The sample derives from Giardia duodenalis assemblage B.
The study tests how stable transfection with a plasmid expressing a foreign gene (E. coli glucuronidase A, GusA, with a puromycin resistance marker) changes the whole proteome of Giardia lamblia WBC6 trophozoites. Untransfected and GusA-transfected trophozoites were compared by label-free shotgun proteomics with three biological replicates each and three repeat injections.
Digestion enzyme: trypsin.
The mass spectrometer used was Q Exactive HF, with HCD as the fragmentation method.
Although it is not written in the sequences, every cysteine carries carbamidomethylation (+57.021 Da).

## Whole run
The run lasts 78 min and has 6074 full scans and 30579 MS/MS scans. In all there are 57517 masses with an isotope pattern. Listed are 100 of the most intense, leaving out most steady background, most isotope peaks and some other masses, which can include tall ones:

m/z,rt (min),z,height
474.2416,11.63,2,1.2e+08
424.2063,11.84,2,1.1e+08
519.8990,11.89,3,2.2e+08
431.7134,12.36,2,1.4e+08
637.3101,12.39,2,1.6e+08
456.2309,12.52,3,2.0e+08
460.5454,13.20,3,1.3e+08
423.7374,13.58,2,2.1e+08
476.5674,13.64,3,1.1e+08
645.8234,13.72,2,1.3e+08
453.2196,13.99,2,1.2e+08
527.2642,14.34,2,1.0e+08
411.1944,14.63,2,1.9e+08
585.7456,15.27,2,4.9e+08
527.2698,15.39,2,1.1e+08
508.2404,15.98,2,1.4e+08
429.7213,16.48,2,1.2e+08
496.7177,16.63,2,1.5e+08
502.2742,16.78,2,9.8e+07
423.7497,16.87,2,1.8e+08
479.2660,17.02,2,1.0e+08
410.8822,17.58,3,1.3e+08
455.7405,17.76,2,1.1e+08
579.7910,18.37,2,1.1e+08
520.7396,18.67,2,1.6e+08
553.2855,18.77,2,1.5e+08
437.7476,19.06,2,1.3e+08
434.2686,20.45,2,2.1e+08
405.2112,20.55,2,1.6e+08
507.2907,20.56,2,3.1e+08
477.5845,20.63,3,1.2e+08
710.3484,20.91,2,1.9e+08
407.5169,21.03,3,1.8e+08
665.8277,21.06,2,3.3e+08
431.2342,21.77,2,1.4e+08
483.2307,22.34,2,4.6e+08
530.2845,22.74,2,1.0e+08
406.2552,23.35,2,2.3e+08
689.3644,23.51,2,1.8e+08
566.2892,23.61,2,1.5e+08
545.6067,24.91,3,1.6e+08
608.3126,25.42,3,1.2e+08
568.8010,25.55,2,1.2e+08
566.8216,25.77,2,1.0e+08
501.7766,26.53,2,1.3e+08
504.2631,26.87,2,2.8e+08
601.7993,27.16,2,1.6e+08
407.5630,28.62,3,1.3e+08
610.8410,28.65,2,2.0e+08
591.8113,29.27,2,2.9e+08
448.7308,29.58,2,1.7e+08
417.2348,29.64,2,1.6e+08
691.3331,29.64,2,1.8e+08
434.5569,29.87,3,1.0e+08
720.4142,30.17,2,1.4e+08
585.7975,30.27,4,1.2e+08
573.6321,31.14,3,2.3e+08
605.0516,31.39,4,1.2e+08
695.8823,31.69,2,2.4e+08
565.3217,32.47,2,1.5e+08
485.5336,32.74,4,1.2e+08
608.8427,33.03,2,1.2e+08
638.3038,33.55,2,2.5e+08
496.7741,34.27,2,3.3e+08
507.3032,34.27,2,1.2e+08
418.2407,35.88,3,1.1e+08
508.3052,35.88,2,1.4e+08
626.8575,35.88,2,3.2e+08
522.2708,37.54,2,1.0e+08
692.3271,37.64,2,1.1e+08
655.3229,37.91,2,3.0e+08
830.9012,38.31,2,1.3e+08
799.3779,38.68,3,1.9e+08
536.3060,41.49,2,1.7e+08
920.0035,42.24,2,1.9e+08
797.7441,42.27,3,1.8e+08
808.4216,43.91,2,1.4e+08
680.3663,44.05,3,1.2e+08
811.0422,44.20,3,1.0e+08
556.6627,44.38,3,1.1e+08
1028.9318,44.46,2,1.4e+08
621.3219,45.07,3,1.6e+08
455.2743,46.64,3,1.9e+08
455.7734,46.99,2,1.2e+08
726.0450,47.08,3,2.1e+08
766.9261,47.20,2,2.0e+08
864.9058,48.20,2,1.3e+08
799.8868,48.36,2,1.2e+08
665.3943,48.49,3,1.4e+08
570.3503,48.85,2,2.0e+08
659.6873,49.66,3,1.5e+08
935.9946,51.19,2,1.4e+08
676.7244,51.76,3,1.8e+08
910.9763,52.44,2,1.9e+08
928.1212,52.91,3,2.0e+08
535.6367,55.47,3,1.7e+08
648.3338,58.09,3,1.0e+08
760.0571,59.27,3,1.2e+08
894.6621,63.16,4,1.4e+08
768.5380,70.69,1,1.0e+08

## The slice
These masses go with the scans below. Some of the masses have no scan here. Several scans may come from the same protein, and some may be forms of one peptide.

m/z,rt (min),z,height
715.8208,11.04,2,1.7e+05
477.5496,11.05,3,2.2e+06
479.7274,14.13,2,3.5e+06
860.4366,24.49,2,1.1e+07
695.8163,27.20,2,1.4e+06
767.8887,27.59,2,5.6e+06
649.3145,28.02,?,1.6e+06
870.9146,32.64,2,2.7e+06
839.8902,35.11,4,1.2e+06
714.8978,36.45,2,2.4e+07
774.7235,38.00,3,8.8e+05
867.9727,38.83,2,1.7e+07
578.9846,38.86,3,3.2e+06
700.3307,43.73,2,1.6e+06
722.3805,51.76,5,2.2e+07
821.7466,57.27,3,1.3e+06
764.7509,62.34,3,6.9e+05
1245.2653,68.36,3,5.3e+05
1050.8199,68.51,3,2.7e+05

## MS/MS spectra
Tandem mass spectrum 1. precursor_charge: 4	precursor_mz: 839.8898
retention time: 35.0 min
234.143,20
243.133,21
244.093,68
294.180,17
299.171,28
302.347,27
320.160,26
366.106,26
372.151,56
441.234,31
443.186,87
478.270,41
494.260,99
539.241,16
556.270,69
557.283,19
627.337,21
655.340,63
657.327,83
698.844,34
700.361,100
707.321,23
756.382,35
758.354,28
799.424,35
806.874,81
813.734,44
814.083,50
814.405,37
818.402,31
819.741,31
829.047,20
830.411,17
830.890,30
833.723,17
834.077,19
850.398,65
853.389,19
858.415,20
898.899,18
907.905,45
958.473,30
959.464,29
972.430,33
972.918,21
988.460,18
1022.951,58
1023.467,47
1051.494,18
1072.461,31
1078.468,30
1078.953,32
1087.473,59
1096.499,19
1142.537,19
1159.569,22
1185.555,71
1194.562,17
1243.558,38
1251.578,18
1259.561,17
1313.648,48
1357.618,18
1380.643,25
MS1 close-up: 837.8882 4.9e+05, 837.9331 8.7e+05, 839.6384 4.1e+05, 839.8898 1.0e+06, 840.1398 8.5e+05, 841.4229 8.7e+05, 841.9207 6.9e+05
Leading candidate: DQQALVTDPTIETEDSPSANFHTHQDTMVK as its M+1 isotope
Confidence: 99%
Ion assignments:
234.143,20 ?
243.133,21 internal IE
244.093,68 b2
294.180,17 ?
299.171,28 ?
302.347,27 ?
320.160,26 ?
366.106,26 ?
372.151,56 b3
441.234,31 internal PTIE
443.186,87 b4
478.270,41 y4
494.260,99 ?
539.241,16 b5-NH3
556.270,69 b5
557.283,19 ?
627.337,21 ?
655.340,63 b6
657.327,83 ?
698.844,34 ?
700.361,100 ?
707.321,23 ?
756.382,35 b7
758.354,28 y13++
799.424,35 ?
806.874,81 y14++
813.734,44 ?
814.083,50 ?
814.405,37 ?
818.402,31 ?
819.741,31 ?
829.047,20 y22+++
830.411,17 ?
830.890,30 ?
833.723,17 ?
834.077,19 ?
850.398,65 y15++
853.389,19 b8-H2O
858.415,20 y7
898.899,18 y16-H2O++
907.905,45 y16++
958.473,30 ?
959.464,29 y8
972.430,33 y17++
972.918,21 ?
988.460,18 ?
1022.951,58 y18++
1023.467,47 ?
1051.494,18 b10-H2O
1072.461,31 ?
1078.468,30 y19-H2O++
1078.953,32 y19-NH3++
1087.473,59 y19++
1096.499,19 y9
1142.537,19 ?
1159.569,22 ?
1185.555,71 y21-H2O++
1194.562,17 y21++
1243.558,38 ?
1251.578,18 ?
1259.561,17 ?
1313.648,48 ?
1357.618,18 y11
1380.643,25 ?

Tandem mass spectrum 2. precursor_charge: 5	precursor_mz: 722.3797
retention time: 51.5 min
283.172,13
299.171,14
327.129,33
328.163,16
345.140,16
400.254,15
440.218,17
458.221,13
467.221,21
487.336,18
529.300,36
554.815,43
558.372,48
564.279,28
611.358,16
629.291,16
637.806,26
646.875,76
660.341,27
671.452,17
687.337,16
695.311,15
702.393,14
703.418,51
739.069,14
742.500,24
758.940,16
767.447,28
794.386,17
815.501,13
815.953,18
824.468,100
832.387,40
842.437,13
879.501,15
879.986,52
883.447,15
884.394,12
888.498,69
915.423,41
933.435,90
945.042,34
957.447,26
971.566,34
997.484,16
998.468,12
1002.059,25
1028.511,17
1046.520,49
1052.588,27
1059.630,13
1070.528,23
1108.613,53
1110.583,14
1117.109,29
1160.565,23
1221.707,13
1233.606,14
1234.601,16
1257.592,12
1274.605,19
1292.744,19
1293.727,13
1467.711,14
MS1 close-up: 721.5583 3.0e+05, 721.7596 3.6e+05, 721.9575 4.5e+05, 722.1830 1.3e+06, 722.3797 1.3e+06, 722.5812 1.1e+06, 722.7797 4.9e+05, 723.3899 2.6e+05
Leading candidate: KSLAEMGDTLDNVETNLQNQIAIHNDAIAALRK as its M+1 isotope
Confidence: 90%
Ion assignments:
283.172,13 ?
299.171,14 ?
327.129,33 internal ETN-H2O
328.163,16 ?
345.140,16 internal ETN
400.254,15 b4
440.218,17 ?
458.221,13 b9-H2O++
467.221,21 b9++
487.336,18 y4
529.300,36 b5
554.815,43 y10++
558.372,48 y5
564.279,28 ?
611.358,16 y11++
629.291,16 b12-H2O++
637.806,26 ?
646.875,76 y12++
660.341,27 b6
671.452,17 y6
687.337,16 ?
695.311,15 ?
702.393,14 ?
703.418,51 y13++
739.069,14 ?
742.500,24 y7
758.940,16 y14-NH3++
767.447,28 y14++
794.386,17 ?
815.501,13 ?
815.953,18 y15-NH3++
824.468,100 y15++
832.387,40 b8
842.437,13 ?
879.501,15 y16-H2O++
879.986,52 y16-NH3++
883.447,15 ?
884.394,12 ?
888.498,69 y16++
915.423,41 b9-H2O
933.435,90 b9
945.042,34 y17++
957.447,26 ?
971.566,34 y9
997.484,16 ?
998.468,12 ?
1002.059,25 y18++
1028.511,17 b10-H2O
1046.520,49 b10
1052.588,27 y19++
1059.630,13 ?
1070.528,23 ?
1108.613,53 ?
1110.583,14 ?
1117.109,29 y20++
1160.565,23 ?
1221.707,13 y11
1233.606,14 ?
1234.601,16 ?
1257.592,12 ?
1274.605,19 ?
1292.744,19 y12
1293.727,13 ?
1467.711,14 ?

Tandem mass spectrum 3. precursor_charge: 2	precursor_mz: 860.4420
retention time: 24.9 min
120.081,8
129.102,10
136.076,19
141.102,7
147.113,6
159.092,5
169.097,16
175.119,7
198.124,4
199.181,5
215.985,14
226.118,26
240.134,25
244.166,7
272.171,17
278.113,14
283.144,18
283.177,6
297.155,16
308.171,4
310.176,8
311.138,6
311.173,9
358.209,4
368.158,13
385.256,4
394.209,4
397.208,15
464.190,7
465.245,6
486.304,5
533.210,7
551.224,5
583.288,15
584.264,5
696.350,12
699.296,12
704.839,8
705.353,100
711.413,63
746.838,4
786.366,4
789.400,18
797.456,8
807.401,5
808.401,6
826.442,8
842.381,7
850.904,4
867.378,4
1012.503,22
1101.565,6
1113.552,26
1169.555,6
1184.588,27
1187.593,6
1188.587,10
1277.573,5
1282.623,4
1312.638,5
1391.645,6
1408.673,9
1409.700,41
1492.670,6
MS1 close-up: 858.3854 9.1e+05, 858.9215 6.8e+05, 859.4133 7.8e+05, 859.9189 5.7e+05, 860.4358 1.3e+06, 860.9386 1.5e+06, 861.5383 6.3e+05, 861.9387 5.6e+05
Leading candidate: AAPAPQATGEDPQTLPR
Confidence: 90%
Ion assignments:
120.081,8 ?
129.102,10 ?
136.076,19 ?
141.102,7 internal AP-CO
147.113,6 ?
159.092,5 ?
169.097,16 internal AP
175.119,7 y1
198.124,4 internal PQ-CO
199.181,5 ?
215.985,14 ?
226.118,26 internal PQ
240.134,25 b3
244.166,7 ?
272.171,17 y2
278.113,14 ?
283.144,18 ?
283.177,6 a4
297.155,16 internal APQ
308.171,4 ?
310.176,8 ?
311.138,6 ?
311.173,9 b4
358.209,4 ?
368.158,13 ?
385.256,4 y3
394.209,4 internal PAPQ
397.208,15 ?
464.190,7 ?
465.245,6 internal PAPQA
486.304,5 y4
533.210,7 ?
551.224,5 ?
583.288,15 ?
584.264,5 internal PQATGE
696.350,12 y13-H2O++
699.296,12 ?
704.839,8 ?
705.353,100 y13++
711.413,63 y6
746.838,4 ?
786.366,4 ?
789.400,18 y15++
797.456,8 ?
807.401,5 ?
808.401,6 ?
826.442,8 y7
842.381,7 ?
850.904,4 ?
867.378,4 ?
1012.503,22 y9
1101.565,6 ?
1113.552,26 y10
1169.555,6 ?
1184.588,27 y11
1187.593,6 ?
1188.587,10 ?
1277.573,5 ?
1282.623,4 ?
1312.638,5 y12
1391.645,6 ?
1408.673,9 ?
1409.700,41 y13
1492.670,6 ?

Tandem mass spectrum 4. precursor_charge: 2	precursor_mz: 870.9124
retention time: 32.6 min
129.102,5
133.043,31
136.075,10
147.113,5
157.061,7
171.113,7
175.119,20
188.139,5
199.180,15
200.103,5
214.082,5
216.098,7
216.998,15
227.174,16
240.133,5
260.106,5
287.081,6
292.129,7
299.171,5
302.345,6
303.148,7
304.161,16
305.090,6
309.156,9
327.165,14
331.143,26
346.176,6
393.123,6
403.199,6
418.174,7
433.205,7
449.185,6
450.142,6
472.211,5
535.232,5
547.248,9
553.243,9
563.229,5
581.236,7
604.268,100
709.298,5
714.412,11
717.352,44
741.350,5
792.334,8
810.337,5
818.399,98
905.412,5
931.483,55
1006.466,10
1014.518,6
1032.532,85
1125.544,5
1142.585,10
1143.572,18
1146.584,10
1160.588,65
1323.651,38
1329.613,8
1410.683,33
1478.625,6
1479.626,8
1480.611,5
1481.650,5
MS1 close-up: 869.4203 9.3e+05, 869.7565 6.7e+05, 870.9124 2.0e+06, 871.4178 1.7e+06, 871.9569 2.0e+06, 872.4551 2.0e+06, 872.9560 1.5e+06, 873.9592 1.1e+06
Leading candidate: LGCSYQTLTIGNEER
Confidence: 99%
Ion assignments:
129.102,5 ?
133.043,31 imm. C(cam)
136.075,10 imm. Y
147.113,5 ?
157.061,7 ?
171.113,7 b2
175.119,20 y1
188.139,5 ?
199.180,15 ?
200.103,5 ?
214.082,5 ?
216.098,7 ?
216.998,15 ?
227.174,16 ?
240.133,5 ?
260.106,5 ?
287.081,6 internal GCS-H2O
292.129,7 internal YQ
299.171,5 ?
302.345,6 ?
303.148,7 a3
304.161,16 y2
305.090,6 internal GCS
309.156,9 ?
327.165,14 ?
331.143,26 b3
346.176,6 ?
393.123,6 ?
403.199,6 ?
418.174,7 b4
433.205,7 y3
449.185,6 ?
450.142,6 ?
472.211,5 ?
535.232,5 ?
547.248,9 y4
553.243,9 a5
563.229,5 b5-H2O
581.236,7 b5
604.268,100 y5
709.298,5 b6
714.412,11 ?
717.352,44 y6
741.350,5 ?
792.334,8 b7-H2O
810.337,5 b7
818.399,98 y7
905.412,5 b8-H2O
931.483,55 y8
1006.466,10 b9-H2O
1014.518,6 y9-H2O
1032.532,85 y9
1125.544,5 ?
1142.585,10 y10-H2O
1143.572,18 y10-NH3
1146.584,10 ?
1160.588,65 y10
1323.651,38 y11
1329.613,8 ?
1410.683,33 y12
1478.625,6 ?
1479.626,8 ?
1480.611,5 ?
1481.650,5 ?

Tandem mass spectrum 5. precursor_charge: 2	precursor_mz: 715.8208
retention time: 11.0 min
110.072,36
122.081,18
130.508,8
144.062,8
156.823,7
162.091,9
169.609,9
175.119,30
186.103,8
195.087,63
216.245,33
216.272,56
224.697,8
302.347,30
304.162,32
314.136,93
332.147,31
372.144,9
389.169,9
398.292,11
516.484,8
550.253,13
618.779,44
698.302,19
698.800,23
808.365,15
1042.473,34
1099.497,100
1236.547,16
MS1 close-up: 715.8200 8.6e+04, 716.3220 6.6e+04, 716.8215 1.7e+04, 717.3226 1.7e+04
Leading candidate: GHHGPHCSKEER
Confidence: 99%
Ion assignments:
110.072,36 imm. H
122.081,18 ?
130.508,8 ?
144.062,8 ?
156.823,7 ?
162.091,9 ?
169.609,9 ?
175.119,30 y1
186.103,8 ?
195.087,63 b2
216.245,33 ?
216.272,56 ?
224.697,8 ?
302.347,30 ?
304.162,32 y2
314.136,93 b3-H2O
332.147,31 b3
372.144,9 ?
389.169,9 b4
398.292,11 ?
516.484,8 ?
550.253,13 y9++
618.779,44 y10++
698.302,19 ?
698.800,23 ?
808.365,15 y6
1042.473,34 y8
1099.497,100 y9
1236.547,16 y10

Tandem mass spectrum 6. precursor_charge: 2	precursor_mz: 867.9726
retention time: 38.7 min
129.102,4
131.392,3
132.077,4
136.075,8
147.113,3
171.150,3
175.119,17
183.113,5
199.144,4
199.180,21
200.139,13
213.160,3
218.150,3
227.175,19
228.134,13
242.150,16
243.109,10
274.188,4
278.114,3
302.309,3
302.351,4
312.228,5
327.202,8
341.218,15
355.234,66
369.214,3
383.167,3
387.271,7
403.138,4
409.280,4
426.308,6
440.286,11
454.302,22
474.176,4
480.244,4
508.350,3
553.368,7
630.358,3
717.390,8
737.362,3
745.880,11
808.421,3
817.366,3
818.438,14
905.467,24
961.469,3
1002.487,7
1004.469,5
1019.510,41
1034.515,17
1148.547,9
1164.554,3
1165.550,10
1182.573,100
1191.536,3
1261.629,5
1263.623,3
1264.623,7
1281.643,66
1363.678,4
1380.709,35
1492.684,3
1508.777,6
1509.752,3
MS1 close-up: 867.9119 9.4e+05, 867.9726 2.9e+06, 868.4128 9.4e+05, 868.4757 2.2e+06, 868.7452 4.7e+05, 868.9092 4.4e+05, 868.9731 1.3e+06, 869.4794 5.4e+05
Leading candidate: ILQVVYNSTSNELVR
Confidence: 99%
Ion assignments:
129.102,4 ?
131.392,3 ?
132.077,4 ?
136.075,8 imm. Y
147.113,3 ?
171.150,3 internal VV-CO
175.119,17 y1
183.113,5 ?
199.144,4 internal VV
199.180,21 a2
200.139,13 internal QV-CO
213.160,3 internal LV
218.150,3 ?
227.175,19 b2
228.134,13 internal QV
242.150,16 internal LQ
243.109,10 ?
274.188,4 y2
278.114,3 internal YN
302.309,3 ?
302.351,4 ?
312.228,5 ?
327.202,8 internal QVV
341.218,15 internal LQV
355.234,66 b3
369.214,3 ?
383.167,3 ?
387.271,7 y3
403.138,4 ?
409.280,4 ?
426.308,6 a4
440.286,11 internal LQVV
454.302,22 b4
474.176,4 ?
480.244,4 ?
508.350,3 ?
553.368,7 b5
630.358,3 y5
717.390,8 y6
737.362,3 ?
745.880,11 y13-H2O++
808.421,3 ?
817.366,3 ?
818.438,14 y7
905.467,24 y8
961.469,3 ?
1002.487,7 y9-NH3
1004.469,5 ?
1019.510,41 y9
1034.515,17 ?
1148.547,9 ?
1164.554,3 y10-H2O
1165.550,10 y10-NH3
1182.573,100 y10
1191.536,3 ?
1261.629,5 ?
1263.623,3 y11-H2O
1264.623,7 y11-NH3
1281.643,66 y11
1363.678,4 y12-NH3
1380.709,35 y12
1492.684,3 ?
1508.777,6 y13
1509.752,3 ?
Probable second peptide in the scan: NQCALNPENTIFDAK [z=2] - y1 at 147.113 | y2 at 218.150 | b2 at 243.109 | b3 at 403.138 | b4 at 474.176 | y4 at 480.244 | y7 at 808.421 | y9 at 1034.515

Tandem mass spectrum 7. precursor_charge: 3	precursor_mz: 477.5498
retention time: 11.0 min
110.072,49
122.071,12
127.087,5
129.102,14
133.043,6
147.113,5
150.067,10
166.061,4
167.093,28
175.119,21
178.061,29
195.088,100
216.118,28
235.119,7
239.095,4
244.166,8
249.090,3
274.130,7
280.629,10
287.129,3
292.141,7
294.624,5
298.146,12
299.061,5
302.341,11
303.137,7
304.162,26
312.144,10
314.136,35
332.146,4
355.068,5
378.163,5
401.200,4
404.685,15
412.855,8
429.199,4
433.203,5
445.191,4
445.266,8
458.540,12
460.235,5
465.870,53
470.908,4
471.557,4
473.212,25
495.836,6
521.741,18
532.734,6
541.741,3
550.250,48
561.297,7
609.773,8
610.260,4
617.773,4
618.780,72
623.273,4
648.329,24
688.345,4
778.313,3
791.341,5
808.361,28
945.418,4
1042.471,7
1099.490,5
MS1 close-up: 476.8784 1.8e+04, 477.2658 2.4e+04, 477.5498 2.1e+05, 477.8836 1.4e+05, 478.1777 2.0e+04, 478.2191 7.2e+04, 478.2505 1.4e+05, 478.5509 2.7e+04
The same neutral mass as scan 5, at another charge and at about the same time. The peaks in common include that scan's b3, y1, y2, y6, y8, y9, y9++ and y10++.
Leading candidate: GHHGPHCSKEER
Confidence: 99%
Ion assignments:
110.072,49 imm. H
122.071,12 ?
127.087,5 ?
129.102,14 ?
133.043,6 imm. C(cam)
147.113,5 ?
150.067,10 ?
166.061,4 ?
167.093,28 a2
175.119,21 y1
178.061,29 ?
195.088,100 b2
216.118,28 ?
235.119,7 internal PH
239.095,4 ?
244.166,8 ?
249.090,3 ?
274.130,7 ?
280.629,10 ?
287.129,3 ?
292.141,7 internal HGP
294.624,5 ?
298.146,12 ?
299.061,5 ?
302.341,11 ?
303.137,7 b6-H2O++
304.162,26 y2
312.144,10 b6++
314.136,35 b3-H2O
332.146,4 b3
355.068,5 ?
378.163,5 ?
401.200,4 ?
404.685,15 y6++
412.855,8 y10+++
429.199,4 internal HHGP
433.203,5 y3
445.191,4 ?
445.266,8 ?
458.540,12 y11+++
460.235,5 ?
465.870,53 ?
470.908,4 ?
471.557,4 ?
473.212,25 y7++
495.836,6 ?
521.741,18 y8++
532.734,6 ?
541.741,3 y9-NH3++
550.250,48 y9++
561.297,7 y4
609.773,8 y10-H2O++
610.260,4 y10-NH3++
617.773,4 ?
618.780,72 y10++
623.273,4 b6
648.329,24 y5
688.345,4 ?
778.313,3 ?
791.341,5 y6-NH3
808.361,28 y6
945.418,4 y7
1042.471,7 y8
1099.490,5 y9

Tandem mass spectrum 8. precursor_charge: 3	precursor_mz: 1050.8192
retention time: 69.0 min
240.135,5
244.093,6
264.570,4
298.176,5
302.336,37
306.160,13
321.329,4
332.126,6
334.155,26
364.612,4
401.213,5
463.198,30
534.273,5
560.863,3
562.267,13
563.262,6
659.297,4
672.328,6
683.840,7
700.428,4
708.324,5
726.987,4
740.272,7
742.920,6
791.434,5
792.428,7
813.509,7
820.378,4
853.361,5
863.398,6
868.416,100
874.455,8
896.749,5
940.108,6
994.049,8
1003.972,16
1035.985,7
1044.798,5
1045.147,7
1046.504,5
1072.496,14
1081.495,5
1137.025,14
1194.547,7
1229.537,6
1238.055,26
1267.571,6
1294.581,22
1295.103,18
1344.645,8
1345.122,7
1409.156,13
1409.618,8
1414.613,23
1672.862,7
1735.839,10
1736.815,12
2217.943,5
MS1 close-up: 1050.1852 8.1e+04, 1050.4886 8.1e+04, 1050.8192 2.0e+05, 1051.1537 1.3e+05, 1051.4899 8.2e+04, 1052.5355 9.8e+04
Leading candidate: none found

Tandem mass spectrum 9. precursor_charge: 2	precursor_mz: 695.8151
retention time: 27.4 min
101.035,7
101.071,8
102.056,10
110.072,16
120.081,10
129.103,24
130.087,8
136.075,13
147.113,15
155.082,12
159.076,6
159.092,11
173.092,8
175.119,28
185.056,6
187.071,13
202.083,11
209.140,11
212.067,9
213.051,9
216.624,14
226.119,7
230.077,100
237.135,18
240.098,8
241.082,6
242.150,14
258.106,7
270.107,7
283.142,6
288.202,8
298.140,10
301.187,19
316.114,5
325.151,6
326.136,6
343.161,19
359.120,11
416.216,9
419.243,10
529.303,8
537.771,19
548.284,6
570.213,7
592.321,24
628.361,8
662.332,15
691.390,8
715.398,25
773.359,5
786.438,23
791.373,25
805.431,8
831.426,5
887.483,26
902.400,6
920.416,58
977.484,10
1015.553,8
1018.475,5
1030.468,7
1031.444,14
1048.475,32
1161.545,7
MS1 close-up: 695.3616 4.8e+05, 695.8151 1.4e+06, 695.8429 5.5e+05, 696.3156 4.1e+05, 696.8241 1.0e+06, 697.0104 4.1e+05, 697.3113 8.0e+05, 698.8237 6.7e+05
Leading candidate: DNLQEENEMLR
Confidence: 99%
Ion assignments:
101.035,7 ?
101.071,8 imm. Q
102.056,10 imm. E
110.072,16 ?
120.081,10 ?
129.103,24 ?
130.087,8 ?
136.075,13 ?
147.113,15 ?
155.082,12 ?
159.076,6 ?
159.092,11 ?
173.092,8 ?
175.119,28 y1
185.056,6 ?
187.071,13 ?
202.083,11 a2
209.140,11 ?
212.067,9 b2-H2O
213.051,9 b2-NH3
216.624,14 ?
226.119,7 ?
230.077,100 b2
237.135,18 ?
240.098,8 ?
241.082,6 ?
242.150,14 internal LQ
258.106,7 ?
270.107,7 ?
283.142,6 ?
288.202,8 y2
298.140,10 ?
301.187,19 ?
316.114,5 ?
325.151,6 b3-H2O
326.136,6 b3-NH3
343.161,19 b3
359.120,11 ?
416.216,9 ?
419.243,10 y3
529.303,8 ?
537.771,19 ?
548.284,6 y4
570.213,7 ?
592.321,24 ?
628.361,8 ?
662.332,15 y5
691.390,8 ?
715.398,25 ?
773.359,5 y6-H2O
786.438,23 ?
791.373,25 y6
805.431,8 ?
831.426,5 ?
887.483,26 ?
902.400,6 y7-H2O
920.416,58 y7
977.484,10 ?
1015.553,8 ?
1018.475,5 ?
1030.468,7 y8-H2O
1031.444,14 y8-NH3
1048.475,32 y8
1161.545,7 ?

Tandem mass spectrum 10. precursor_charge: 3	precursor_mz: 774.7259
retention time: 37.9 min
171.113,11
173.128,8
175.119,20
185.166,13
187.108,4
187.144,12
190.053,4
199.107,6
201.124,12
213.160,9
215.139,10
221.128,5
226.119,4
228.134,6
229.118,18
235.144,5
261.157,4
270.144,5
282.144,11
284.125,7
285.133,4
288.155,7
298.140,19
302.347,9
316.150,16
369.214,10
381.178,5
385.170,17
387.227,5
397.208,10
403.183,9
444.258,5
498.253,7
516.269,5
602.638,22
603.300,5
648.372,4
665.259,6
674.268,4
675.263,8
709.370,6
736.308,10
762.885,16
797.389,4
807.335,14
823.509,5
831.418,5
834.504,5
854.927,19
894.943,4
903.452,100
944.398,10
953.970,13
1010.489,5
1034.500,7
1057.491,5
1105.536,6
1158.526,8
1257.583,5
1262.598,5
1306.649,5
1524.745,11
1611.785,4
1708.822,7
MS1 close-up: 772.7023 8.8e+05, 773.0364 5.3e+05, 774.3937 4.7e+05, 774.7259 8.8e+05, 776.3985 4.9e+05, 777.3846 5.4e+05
Leading candidate: IDSVTPPSPGLVTLHAAAGCSDR as its M+1 isotope
Confidence: 99%
Ion assignments:
171.113,11 internal GL
173.128,8 ?
175.119,20 y1
185.166,13 internal LV-CO
187.108,4 internal SV
187.144,12 internal TL-CO
190.053,4 ?
199.107,6 internal TP
201.124,12 a2
213.160,9 internal LV
215.139,10 internal TL
221.128,5 ?
226.119,4 ?
228.134,6 ?
229.118,18 b2
235.144,5 ?
261.157,4 ?
270.144,5 ?
282.144,11 internal PPS
284.125,7 ?
285.133,4 ?
288.155,7 a3
298.140,19 b3-H2O
302.347,9 ?
316.150,16 b3
369.214,10 ?
381.178,5 ?
385.170,17 ?
387.227,5 ?
397.208,10 b4-H2O
403.183,9 internal DSVT
444.258,5 ?
498.253,7 b5-H2O
516.269,5 b5
602.638,22 ?
603.300,5 ?
648.372,4 ?
665.259,6 y6
674.268,4 ?
675.263,8 ?
709.370,6 ?
736.308,10 y7
762.885,16 y15++
797.389,4 b8
807.335,14 y8
823.509,5 ?
831.418,5 ?
834.504,5 ?
854.927,19 y17++
894.943,4 y18-NH3++
903.452,100 y18++
944.398,10 y9
953.970,13 y19++
1010.489,5 ?
1034.500,7 ?
1057.491,5 y10
1105.536,6 ?
1158.526,8 y11
1257.583,5 y12
1262.598,5 ?
1306.649,5 ?
1524.745,11 y15
1611.785,4 y16
1708.822,7 y17

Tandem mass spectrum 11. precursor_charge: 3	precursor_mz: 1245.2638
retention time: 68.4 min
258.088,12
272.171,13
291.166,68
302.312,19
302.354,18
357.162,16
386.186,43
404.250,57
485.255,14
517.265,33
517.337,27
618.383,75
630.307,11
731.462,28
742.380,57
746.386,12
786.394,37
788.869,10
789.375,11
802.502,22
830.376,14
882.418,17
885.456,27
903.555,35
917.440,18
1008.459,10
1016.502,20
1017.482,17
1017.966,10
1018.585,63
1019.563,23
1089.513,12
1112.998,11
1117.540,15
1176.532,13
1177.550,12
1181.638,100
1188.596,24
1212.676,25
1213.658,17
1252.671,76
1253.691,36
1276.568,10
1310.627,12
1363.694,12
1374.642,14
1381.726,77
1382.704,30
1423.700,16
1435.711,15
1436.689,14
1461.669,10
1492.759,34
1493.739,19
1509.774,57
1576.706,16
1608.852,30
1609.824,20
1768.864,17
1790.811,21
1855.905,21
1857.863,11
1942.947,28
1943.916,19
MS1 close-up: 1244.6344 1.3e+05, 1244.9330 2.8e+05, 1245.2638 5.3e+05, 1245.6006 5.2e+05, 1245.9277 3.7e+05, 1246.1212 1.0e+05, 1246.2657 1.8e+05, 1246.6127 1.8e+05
Leading candidate: VPCKPFGVMTAGESDTLSSCVQEAYDTAITLLSGK as its M+1 isotope
Confidence: 99%
Ion assignments:
258.088,12 internal PC
272.171,13 ?
291.166,68 y3
302.312,19 ?
302.354,18 ?
357.162,16 b3
386.186,43 internal PCK
404.250,57 y4
485.255,14 b4
517.265,33 ?
517.337,27 y5
618.383,75 y6
630.307,11 internal PCKPF
731.462,28 y7
742.380,57 ?
746.386,12 y14-H2O++
786.394,37 b7
788.869,10 b15++
789.375,11 b15++ 13C
802.502,22 y8
830.376,14 b16-H2O++
882.418,17 ?
885.456,27 b8
903.555,35 y9
917.440,18 ?
1008.459,10 ?
1016.502,20 b9
1017.482,17 ?
1017.966,10 ?
1018.585,63 y10
1019.563,23 ?
1089.513,12 ?
1112.998,11 ?
1117.540,15 b10
1176.532,13 b22++
1177.550,12 ?
1181.638,100 y11
1188.596,24 b11
1212.676,25 ?
1213.658,17 ?
1252.671,76 y12
1253.691,36 ?
1276.568,10 b24++
1310.627,12 ?
1363.694,12 y13-H2O
1374.642,14 b13
1381.726,77 y13
1382.704,30 ?
1423.700,16 ?
1435.711,15 ?
1436.689,14 ?
1461.669,10 b14
1492.759,34 y14-NH3
1493.739,19 ?
1509.774,57 y14
1576.706,16 b15
1608.852,30 y15
1609.824,20 ?
1768.864,17 y16
1790.811,21 b17
1855.905,21 y17
1857.863,11 ?
1942.947,28 y18
1943.916,19 ?

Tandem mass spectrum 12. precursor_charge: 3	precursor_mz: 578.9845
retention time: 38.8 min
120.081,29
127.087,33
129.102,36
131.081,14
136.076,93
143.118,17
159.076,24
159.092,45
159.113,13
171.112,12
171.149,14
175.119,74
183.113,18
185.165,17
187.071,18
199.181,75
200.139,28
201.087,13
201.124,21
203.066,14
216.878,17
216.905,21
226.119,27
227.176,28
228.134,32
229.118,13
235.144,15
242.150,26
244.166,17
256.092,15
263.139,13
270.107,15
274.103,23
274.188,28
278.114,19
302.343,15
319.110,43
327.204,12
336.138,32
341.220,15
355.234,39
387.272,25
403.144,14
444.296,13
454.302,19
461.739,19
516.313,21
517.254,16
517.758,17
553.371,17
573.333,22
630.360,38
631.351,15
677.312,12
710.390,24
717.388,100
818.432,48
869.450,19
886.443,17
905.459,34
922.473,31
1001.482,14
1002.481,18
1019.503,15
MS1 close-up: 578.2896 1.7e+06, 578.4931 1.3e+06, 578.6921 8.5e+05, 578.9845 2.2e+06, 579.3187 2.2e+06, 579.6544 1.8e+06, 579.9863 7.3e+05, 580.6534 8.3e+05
Same neutral mass as scan 6, at another charge and at about the same time. Shared peaks include that scan's y1, y2, y3, y5, y6, y7, y8 and y9.
Leading candidate: ILQVVYNSTSNELVR
Confidence: 99%
Ion assignments:
120.081,29 ?
127.087,33 ?
129.102,36 ?
131.081,14 ?
136.076,93 imm. Y
143.118,17 ?
159.076,24 ?
159.092,45 ?
159.113,13 ?
171.112,12 ?
171.149,14 ?
175.119,74 y1
183.113,18 ?
185.165,17 ?
187.071,18 ?
199.181,75 a2
200.139,28 internal QV-CO
201.087,13 ?
201.124,21 ?
203.066,14 ?
216.878,17 ?
216.905,21 ?
226.119,27 ?
227.176,28 b2
228.134,32 internal QV
229.118,13 ?
235.144,15 internal VY-CO
242.150,26 internal LQ
244.166,17 ?
256.092,15 ?
263.139,13 internal VY
270.107,15 ?
274.103,23 ?
274.188,28 y2
278.114,19 internal YN
302.343,15 ?
319.110,43 ?
327.204,12 internal QVV
336.138,32 ?
341.220,15 internal LQV
355.234,39 b3
387.272,25 y3
403.144,14 ?
444.296,13 ?
454.302,19 b4
461.739,19 ?
516.313,21 y4
517.254,16 ?
517.758,17 ?
553.371,17 b5
573.333,22 ?
630.360,38 y5
631.351,15 ?
677.312,12 ?
710.390,24 ?
717.388,100 y6
818.432,48 y7
869.450,19 ?
886.443,17 ?
905.459,34 y8
922.473,31 ?
1001.482,14 ?
1002.481,18 y9-NH3
1019.503,15 y9

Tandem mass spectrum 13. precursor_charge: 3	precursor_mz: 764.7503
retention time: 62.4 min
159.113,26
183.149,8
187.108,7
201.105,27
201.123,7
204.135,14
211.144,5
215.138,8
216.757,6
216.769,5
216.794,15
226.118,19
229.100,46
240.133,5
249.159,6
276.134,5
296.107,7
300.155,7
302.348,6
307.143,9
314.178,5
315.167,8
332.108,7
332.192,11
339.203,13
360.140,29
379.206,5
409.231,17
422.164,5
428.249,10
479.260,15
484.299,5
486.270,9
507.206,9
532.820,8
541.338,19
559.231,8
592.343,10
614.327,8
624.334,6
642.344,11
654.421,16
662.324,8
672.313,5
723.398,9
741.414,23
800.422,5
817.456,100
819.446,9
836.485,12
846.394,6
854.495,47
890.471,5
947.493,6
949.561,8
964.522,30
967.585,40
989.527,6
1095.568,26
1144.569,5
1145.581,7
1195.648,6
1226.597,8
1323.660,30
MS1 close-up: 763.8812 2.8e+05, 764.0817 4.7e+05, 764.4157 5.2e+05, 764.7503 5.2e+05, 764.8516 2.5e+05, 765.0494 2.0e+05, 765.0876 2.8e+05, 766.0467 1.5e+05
Leading candidate: EALKEAVILPMMFPQLFQGK as its M+2 isotope
Confidence: 99%
Ion assignments:
159.113,26 ?
183.149,8 internal LP-CO
187.108,7 y2-NH3
201.105,27 internal PM-CO
201.123,7 ?
204.135,14 y2
211.144,5 internal LP
215.138,8 ?
216.757,6 ?
216.769,5 ?
216.794,15 ?
226.118,19 internal PQ
229.100,46 internal PM
240.133,5 y4++
249.159,6 ?
276.134,5 internal FQ
296.107,7 ?
300.155,7 internal EAV
302.348,6 ?
307.143,9 ?
314.178,5 ?
315.167,8 y3-NH3
332.108,7 ?
332.192,11 y3
339.203,13 internal PQL
360.140,29 internal PMM
379.206,5 ?
409.231,17 y7++
422.164,5 ?
428.249,10 internal KEAV
479.260,15 y4
484.299,5 b9++
486.270,9 internal FPQL
507.206,9 internal PMMF
532.820,8 b10++
541.338,19 ?
559.231,8 ?
592.343,10 y5
614.327,8 internal PQLFQ
624.334,6 b6-H2O
642.344,11 b6
654.421,16 ?
662.324,8 ?
672.313,5 ?
723.398,9 b7-H2O
741.414,23 b7
800.422,5 y7-NH3
817.456,100 y7
819.446,9 ?
836.485,12 b8-H2O
846.394,6 ?
854.495,47 b8
890.471,5 ?
947.493,6 y8-NH3
949.561,8 b9-H2O
964.522,30 y8
967.585,40 b9
989.527,6 ?
1095.568,26 y9
1144.569,5 ?
1145.581,7 ?
1195.648,6 ?
1226.597,8 y10
1323.660,30 y11

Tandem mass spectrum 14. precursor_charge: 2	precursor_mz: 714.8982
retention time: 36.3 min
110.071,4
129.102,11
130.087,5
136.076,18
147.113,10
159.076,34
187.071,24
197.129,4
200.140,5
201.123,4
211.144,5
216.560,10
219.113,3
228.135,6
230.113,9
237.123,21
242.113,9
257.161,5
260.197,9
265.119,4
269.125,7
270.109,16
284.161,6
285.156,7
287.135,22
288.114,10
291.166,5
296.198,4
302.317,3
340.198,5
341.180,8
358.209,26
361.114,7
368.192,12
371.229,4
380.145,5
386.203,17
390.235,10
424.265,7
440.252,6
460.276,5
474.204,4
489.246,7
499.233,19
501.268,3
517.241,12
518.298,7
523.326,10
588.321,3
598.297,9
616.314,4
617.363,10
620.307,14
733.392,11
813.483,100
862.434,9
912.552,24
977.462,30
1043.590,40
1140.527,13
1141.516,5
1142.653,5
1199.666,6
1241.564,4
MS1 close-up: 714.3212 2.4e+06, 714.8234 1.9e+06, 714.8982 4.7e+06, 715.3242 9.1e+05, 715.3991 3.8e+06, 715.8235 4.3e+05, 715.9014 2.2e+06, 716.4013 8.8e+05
Leading candidate: TGAGVMVPVVQVGSK
Confidence: 99%
Ion assignments:
110.071,4 ?
129.102,11 y1-H2O
130.087,5 y1-NH3
136.076,18 ?
147.113,10 y1
159.076,34 b2
187.071,24 ?
197.129,4 internal VP
200.140,5 internal VQ-CO
201.123,4 ?
211.144,5 ?
216.560,10 ?
219.113,3 ?
228.135,6 internal VQ
230.113,9 b3
237.123,21 ?
242.113,9 ?
257.161,5 ?
260.197,9 ?
265.119,4 ?
269.125,7 b4-H2O
270.109,16 ?
284.161,6 ?
285.156,7 internal QVG
287.135,22 b4
288.114,10 ?
291.166,5 y3
296.198,4 internal VPV
302.317,3 ?
340.198,5 ?
341.180,8 ?
358.209,26 a5
361.114,7 ?
368.192,12 b5-H2O
371.229,4 ?
380.145,5 ?
386.203,17 b5
390.235,10 y4
424.265,7 ?
440.252,6 ?
460.276,5 ?
474.204,4 ?
489.246,7 a6
499.233,19 b6-H2O
501.268,3 y5-NH3
517.241,12 b6
518.298,7 y5
523.326,10 internal PVVQV
588.321,3 a7
598.297,9 b7-H2O
616.314,4 b7
617.363,10 y6
620.307,14 ?
733.392,11 ?
813.483,100 y8
862.434,9 ?
912.552,24 y9
977.462,30 ?
1043.590,40 y10
1140.527,13 ?
1141.516,5 ?
1142.653,5 y11
1199.666,6 ?
1241.564,4 ?
Probable second peptide in the scan: DATYDEICAEIK [z=2] - b2 at 187.071 | y2 at 260.197 | y4 at 460.276 | y5 at 620.307 | y6 at 733.392 | y7 at 862.434 | y8 at 977.462 | y9 at 1140.527 | y10 at 1241.564

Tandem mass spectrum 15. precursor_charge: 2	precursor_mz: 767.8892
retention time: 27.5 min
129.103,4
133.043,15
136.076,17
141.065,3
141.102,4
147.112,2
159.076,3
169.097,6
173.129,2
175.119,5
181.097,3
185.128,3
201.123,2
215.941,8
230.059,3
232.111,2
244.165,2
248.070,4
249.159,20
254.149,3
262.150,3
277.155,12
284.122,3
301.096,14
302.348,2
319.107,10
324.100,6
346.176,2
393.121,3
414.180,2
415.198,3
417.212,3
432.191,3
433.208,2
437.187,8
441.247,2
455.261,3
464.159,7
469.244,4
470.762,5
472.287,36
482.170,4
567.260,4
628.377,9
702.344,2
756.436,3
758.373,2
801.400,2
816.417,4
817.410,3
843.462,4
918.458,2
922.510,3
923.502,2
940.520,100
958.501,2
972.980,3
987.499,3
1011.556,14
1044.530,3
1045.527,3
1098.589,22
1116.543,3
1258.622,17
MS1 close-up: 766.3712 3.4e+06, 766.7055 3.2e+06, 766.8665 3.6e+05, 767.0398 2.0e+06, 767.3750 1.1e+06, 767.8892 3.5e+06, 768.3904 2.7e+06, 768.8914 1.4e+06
Leading candidate: IYCSAPSQGVPLSR
Confidence: 99%
Ion assignments:
129.103,4 ?
133.043,15 imm. C(cam)
136.076,17 imm. Y
141.065,3 internal SA-H2O
141.102,4 internal AP-CO
147.112,2 ?
159.076,3 internal SA
169.097,6 internal AP
173.129,2 internal LS-CO
175.119,5 y1
181.097,3 ?
185.128,3 ?
201.123,2 internal LS
215.941,8 ?
230.059,3 internal CS-H2O
232.111,2 ?
244.165,2 ?
248.070,4 internal CS
249.159,20 a2
254.149,3 internal GVP
262.150,3 y2
277.155,12 b2
284.122,3 ?
301.096,14 internal CSA-H2O
302.348,2 ?
319.107,10 internal CSA
324.100,6 internal YC
346.176,2 ?
393.121,3 ?
414.180,2 ?
415.198,3 ?
417.212,3 ?
432.191,3 ?
433.208,2 ?
437.187,8 b3
441.247,2 ?
455.261,3 y4-NH3
464.159,7 ?
469.244,4 ?
470.762,5 y9++
472.287,36 y4
482.170,4 internal YCSA
567.260,4 ?
628.377,9 y6
702.344,2 y13-H2O++
756.436,3 y7
758.373,2 ?
801.400,2 ?
816.417,4 ?
817.410,3 ?
843.462,4 y8
918.458,2 ?
922.510,3 y9-H2O
923.502,2 y9-NH3
940.520,100 y9
958.501,2 ?
972.980,3 ?
987.499,3 ?
1011.556,14 y10
1044.530,3 ?
1045.527,3 ?
1098.589,22 y11
1116.543,3 ?
1258.622,17 y12

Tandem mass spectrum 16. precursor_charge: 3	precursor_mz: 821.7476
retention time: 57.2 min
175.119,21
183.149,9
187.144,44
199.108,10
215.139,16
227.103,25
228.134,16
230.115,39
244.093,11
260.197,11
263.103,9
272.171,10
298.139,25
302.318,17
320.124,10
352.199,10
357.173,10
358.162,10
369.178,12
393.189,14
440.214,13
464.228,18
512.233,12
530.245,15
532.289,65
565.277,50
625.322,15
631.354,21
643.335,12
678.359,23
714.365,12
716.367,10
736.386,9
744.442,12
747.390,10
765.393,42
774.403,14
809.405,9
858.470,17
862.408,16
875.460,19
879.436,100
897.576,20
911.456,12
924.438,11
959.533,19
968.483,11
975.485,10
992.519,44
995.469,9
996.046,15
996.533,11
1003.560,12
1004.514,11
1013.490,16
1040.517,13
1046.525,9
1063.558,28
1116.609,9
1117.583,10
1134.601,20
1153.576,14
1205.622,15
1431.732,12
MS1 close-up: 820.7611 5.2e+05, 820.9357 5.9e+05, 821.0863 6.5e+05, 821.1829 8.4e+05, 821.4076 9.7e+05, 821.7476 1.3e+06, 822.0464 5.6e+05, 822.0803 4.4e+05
Leading candidate: ATLDELAESTPEAAAINSITASMR as its M+1 isotope
Confidence: 90%
Ion assignments:
175.119,21 y1
183.149,9 ?
187.144,44 internal TL-CO
199.108,10 internal TP
215.139,16 internal TL
227.103,25 internal PE
228.134,16 internal IN
230.115,39 ?
244.093,11 ?
260.197,11 ?
263.103,9 ?
272.171,10 ?
298.139,25 internal PEA
302.318,17 ?
320.124,10 ?
352.199,10 ?
357.173,10 ?
358.162,10 internal LDE
369.178,12 internal PEAA
393.189,14 y3
440.214,13 internal PEAAA
464.228,18 y4
512.233,12 b5-H2O
530.245,15 b5
532.289,65 y10++
565.277,50 y5
625.322,15 b6-H2O
631.354,21 ?
643.335,12 b6
678.359,23 y6
714.365,12 b7
716.367,10 y14++
736.386,9 ?
744.442,12 ?
747.390,10 y7-H2O
765.393,42 y7
774.403,14 ?
809.405,9 ?
858.470,17 ?
862.408,16 y8-NH3
875.460,19 ?
879.436,100 y8
897.576,20 ?
911.456,12 ?
924.438,11 ?
959.533,19 ?
968.483,11 ?
975.485,10 y9-NH3
992.519,44 y9
995.469,9 ?
996.046,15 ?
996.533,11 ?
1003.560,12 ?
1004.514,11 ?
1013.490,16 b10-H2O
1040.517,13 ?
1046.525,9 y10-NH3
1063.558,28 y10
1116.609,9 ?
1117.583,10 y11-NH3
1134.601,20 y11
1153.576,14 ?
1205.622,15 y12
1431.732,12 y14

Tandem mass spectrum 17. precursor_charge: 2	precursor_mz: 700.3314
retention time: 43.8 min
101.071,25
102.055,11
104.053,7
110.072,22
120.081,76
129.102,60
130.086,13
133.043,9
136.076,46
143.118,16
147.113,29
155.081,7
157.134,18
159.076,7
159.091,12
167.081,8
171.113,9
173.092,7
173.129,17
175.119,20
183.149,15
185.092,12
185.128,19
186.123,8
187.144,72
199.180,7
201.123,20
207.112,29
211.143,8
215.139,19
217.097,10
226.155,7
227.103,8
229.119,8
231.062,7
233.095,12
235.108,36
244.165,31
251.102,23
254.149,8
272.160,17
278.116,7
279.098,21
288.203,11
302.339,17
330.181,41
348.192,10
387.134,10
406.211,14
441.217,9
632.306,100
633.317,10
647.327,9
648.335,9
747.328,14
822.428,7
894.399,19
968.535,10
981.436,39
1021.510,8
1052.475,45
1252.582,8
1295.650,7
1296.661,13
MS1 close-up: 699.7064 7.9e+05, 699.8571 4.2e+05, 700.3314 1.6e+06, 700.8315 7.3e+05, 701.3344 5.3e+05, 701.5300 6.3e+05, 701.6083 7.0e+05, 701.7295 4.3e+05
Leading candidate: FSIASFDPECVK
Confidence: 99%
Ion assignments:
101.071,25 ?
102.055,11 imm. E
104.053,7 ?
110.072,22 ?
120.081,76 imm. F
129.102,60 y1-H2O
130.086,13 y1-NH3
133.043,9 imm. C(cam)
136.076,46 ?
143.118,16 ?
147.113,29 y1
155.081,7 ?
157.134,18 ?
159.076,7 ?
159.091,12 ?
167.081,8 ?
171.113,9 ?
173.092,7 ?
173.129,17 ?
175.119,20 ?
183.149,15 ?
185.092,12 ?
185.128,19 ?
186.123,8 ?
187.144,72 ?
199.180,7 ?
201.123,20 ?
207.112,29 a2
211.143,8 ?
215.139,19 ?
217.097,10 b2-H2O
226.155,7 ?
227.103,8 ?
229.119,8 ?
231.062,7 ?
233.095,12 ?
235.108,36 b2
244.165,31 ?
251.102,23 ?
254.149,8 internal SIA-H2O
272.160,17 internal SIA
278.116,7 ?
279.098,21 ?
288.203,11 ?
302.339,17 ?
330.181,41 b3-H2O
348.192,10 b3
387.134,10 internal PEC
406.211,14 y3
441.217,9 ?
632.306,100 y5
633.317,10 ?
647.327,9 ?
648.335,9 ?
747.328,14 y6
822.428,7 ?
894.399,19 y7
968.535,10 ?
981.436,39 y8
1021.510,8 ?
1052.475,45 y9
1252.582,8 y11
1295.650,7 ?
1296.661,13 ?

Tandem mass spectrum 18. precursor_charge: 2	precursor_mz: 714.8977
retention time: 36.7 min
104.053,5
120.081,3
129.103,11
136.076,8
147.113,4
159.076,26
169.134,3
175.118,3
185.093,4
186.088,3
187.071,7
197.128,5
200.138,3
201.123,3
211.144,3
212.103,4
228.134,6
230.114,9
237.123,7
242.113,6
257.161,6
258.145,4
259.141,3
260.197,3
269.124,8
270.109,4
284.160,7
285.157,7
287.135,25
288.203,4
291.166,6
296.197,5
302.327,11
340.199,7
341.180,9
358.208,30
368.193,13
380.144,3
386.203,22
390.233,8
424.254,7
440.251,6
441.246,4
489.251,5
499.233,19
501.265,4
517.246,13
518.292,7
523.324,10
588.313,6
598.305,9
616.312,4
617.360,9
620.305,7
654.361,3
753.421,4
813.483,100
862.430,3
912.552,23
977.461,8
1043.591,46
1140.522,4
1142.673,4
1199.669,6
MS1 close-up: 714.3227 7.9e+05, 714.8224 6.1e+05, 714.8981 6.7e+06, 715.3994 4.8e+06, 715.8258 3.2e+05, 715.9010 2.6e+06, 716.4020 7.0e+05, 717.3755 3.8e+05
Same precursor as scan 14 and at about the same time. Recurring here: scan 14's y1, y3, y4, y5, y6, y8, y9 and y10.
Leading candidate: TGAGVMVPVVQVGSK
Confidence: 99%
Ion assignments:
104.053,5 imm. M
120.081,3 ?
129.103,11 y1-H2O
136.076,8 ?
147.113,4 y1
159.076,26 b2
169.134,3 internal VP-CO
175.118,3 ?
185.093,4 ?
186.088,3 internal GAG
187.071,7 ?
197.128,5 internal VP
200.138,3 internal VQ-CO
201.123,3 ?
211.144,3 ?
212.103,4 b3-H2O
228.134,6 internal VQ
230.114,9 b3
237.123,7 ?
242.113,6 ?
257.161,6 ?
258.145,4 ?
259.141,3 a4
260.197,3 ?
269.124,8 b4-H2O
270.109,4 ?
284.160,7 ?
285.157,7 internal QVG
287.135,25 b4
288.203,4 ?
291.166,6 y3
296.197,5 internal VPV
302.327,11 ?
340.199,7 ?
341.180,9 ?
358.208,30 a5
368.193,13 b5-H2O
380.144,3 ?
386.203,22 b5
390.233,8 y4
424.254,7 internal PVVQ
440.251,6 ?
441.246,4 ?
489.251,5 a6
499.233,19 b6-H2O
501.265,4 y5-NH3
517.246,13 b6
518.292,7 y5
523.324,10 internal PVVQV
588.313,6 ?
598.305,9 b7-H2O
616.312,4 b7
617.360,9 y6
620.305,7 ?
654.361,3 ?
753.421,4 ?
813.483,100 y8
862.430,3 ?
912.552,23 y9
977.461,8 ?
1043.591,46 y10
1140.522,4 ?
1142.673,4 ?
1199.669,6 ?

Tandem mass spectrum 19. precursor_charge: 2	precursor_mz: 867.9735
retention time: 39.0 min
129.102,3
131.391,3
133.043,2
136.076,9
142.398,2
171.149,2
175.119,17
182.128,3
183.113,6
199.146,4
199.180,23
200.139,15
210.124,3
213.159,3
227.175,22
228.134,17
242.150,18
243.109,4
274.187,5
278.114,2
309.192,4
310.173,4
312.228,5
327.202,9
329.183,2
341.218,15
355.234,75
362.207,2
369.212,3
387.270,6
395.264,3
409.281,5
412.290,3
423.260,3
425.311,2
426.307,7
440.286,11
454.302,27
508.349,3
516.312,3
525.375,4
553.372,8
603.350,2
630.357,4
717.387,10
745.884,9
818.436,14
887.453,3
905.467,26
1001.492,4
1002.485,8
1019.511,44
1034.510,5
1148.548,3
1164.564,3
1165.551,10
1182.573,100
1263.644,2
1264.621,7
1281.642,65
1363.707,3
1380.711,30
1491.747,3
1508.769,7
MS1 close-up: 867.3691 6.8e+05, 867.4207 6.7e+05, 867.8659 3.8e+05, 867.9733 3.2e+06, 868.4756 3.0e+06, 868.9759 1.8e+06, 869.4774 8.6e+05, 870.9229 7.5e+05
The same neutral mass as scan 12, at another charge and at about the same time. The peaks in common include that scan's y2, y3, y4, y5, y6, y7, y8 and y9.
Leading candidate: ILQVVYNSTSNELVR
Confidence: 99%
Ion assignments:
129.102,3 ?
131.391,3 ?
133.043,2 ?
136.076,9 imm. Y
142.398,2 ?
171.149,2 ?
175.119,17 y1
182.128,3 ?
183.113,6 ?
199.146,4 ?
199.180,23 a2
200.139,15 internal QV-CO
210.124,3 ?
213.159,3 internal LV
227.175,22 b2
228.134,17 internal QV
242.150,18 internal LQ
243.109,4 ?
274.187,5 y2
278.114,2 internal YN
309.192,4 ?
310.173,4 ?
312.228,5 ?
327.202,9 internal QVV
329.183,2 ?
341.218,15 internal LQV
355.234,75 b3
362.207,2 internal VVY
369.212,3 ?
387.270,6 y3
395.264,3 ?
409.281,5 ?
412.290,3 ?
423.260,3 ?
425.311,2 ?
426.307,7 a4
440.286,11 internal LQVV
454.302,27 b4
508.349,3 ?
516.312,3 y4
525.375,4 a5
553.372,8 b5
603.350,2 ?
630.357,4 y5
717.387,10 y6
745.884,9 y13-H2O++
818.436,14 y7
887.453,3 y8-H2O
905.467,26 y8
1001.492,4 y9-H2O
1002.485,8 y9-NH3
1019.511,44 y9
1034.510,5 ?
1148.548,3 ?
1164.564,3 y10-H2O
1165.551,10 y10-NH3
1182.573,100 y10
1263.644,2 ?
1264.621,7 y11-NH3
1281.642,65 y11
1363.707,3 ?
1380.711,30 y12
1491.747,3 y13-NH3
1508.769,7 y13

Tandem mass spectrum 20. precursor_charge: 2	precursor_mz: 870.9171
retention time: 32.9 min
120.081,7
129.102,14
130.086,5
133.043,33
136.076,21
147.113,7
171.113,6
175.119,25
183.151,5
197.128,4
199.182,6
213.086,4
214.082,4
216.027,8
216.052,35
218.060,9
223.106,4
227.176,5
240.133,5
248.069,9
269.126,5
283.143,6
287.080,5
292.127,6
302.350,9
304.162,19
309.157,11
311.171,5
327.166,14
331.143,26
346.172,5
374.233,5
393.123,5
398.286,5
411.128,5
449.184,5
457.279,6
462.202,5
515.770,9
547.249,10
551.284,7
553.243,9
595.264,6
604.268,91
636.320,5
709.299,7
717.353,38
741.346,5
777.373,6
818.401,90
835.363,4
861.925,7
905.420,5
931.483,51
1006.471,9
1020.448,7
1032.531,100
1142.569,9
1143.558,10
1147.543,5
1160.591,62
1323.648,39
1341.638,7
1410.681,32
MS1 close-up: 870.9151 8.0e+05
The same precursor as scan 4 and at about the same time. The peaks in common include that scan's y5, y6, y7, y8, y9, y10, y11 and y12.
Leading candidate: LGCSYQTLTIGNEER
Confidence: 99%
Ion assignments:
120.081,7 ?
129.102,14 ?
130.086,5 ?
133.043,33 imm. C(cam)
136.076,21 imm. Y
147.113,7 ?
171.113,6 b2
175.119,25 y1
183.151,5 ?
197.128,4 ?
199.182,6 ?
213.086,4 ?
214.082,4 ?
216.027,8 ?
216.052,35 ?
218.060,9 internal GC
223.106,4 ?
227.176,5 ?
240.133,5 ?
248.069,9 internal CS
269.126,5 ?
283.143,6 ?
287.080,5 ?
292.127,6 internal YQ
302.350,9 ?
304.162,19 y2
309.157,11 ?
311.171,5 ?
327.166,14 ?
331.143,26 b3
346.172,5 ?
374.233,5 ?
393.123,5 ?
398.286,5 ?
411.128,5 ?
449.184,5 ?
457.279,6 ?
462.202,5 ?
515.770,9 ?
547.249,10 y4
551.284,7 ?
553.243,9 ?
595.264,6 ?
604.268,91 y5
636.320,5 ?
709.299,7 b6
717.353,38 y6
741.346,5 ?
777.373,6 ?
818.401,90 y7
835.363,4 ?
861.925,7 ?
905.420,5 b8-H2O
931.483,51 y8
1006.471,9 b9-H2O
1020.448,7 ?
1032.531,100 y9
1142.569,9 ?
1143.558,10 y10-NH3
1147.543,5 ?
1160.591,62 y10
1323.648,39 y11
1341.638,7 ?
1410.681,32 y12

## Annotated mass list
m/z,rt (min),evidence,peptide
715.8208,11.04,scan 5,GHHGPHCSKEER
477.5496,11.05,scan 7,GHHGPHCSKEER
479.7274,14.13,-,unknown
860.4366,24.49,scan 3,AAPAPQATGEDPQTLPR
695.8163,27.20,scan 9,DNLQEENEMLR
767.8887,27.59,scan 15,IYCSAPSQGVPLSR
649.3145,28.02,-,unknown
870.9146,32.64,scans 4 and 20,LGCSYQTLTIGNEER
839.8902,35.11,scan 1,DQQALVTDPTIETEDSPSANFHTHQDTMVK as its M+1 isotope
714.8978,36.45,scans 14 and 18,TGAGVMVPVVQVGSK
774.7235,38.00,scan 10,IDSVTPPSPGLVTLHAAAGCSDR as its M+1 isotope
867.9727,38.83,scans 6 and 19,ILQVVYNSTSNELVR
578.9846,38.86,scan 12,ILQVVYNSTSNELVR
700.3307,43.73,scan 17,FSIASFDPECVK
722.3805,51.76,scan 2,KSLAEMGDTLDNVETNLQNQIAIHNDAIAALRK as its M+1 isotope
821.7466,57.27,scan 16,ATLDELAESTPEAAAINSITASMR as its M+1 isotope
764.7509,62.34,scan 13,EALKEAVILPMMFPQLFQGK as its M+2 isotope
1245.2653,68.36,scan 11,VPCKPFGVMTAGESDTLSSCVQEAYDTAITLLSGK as its M+1 isotope
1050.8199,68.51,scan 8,unknown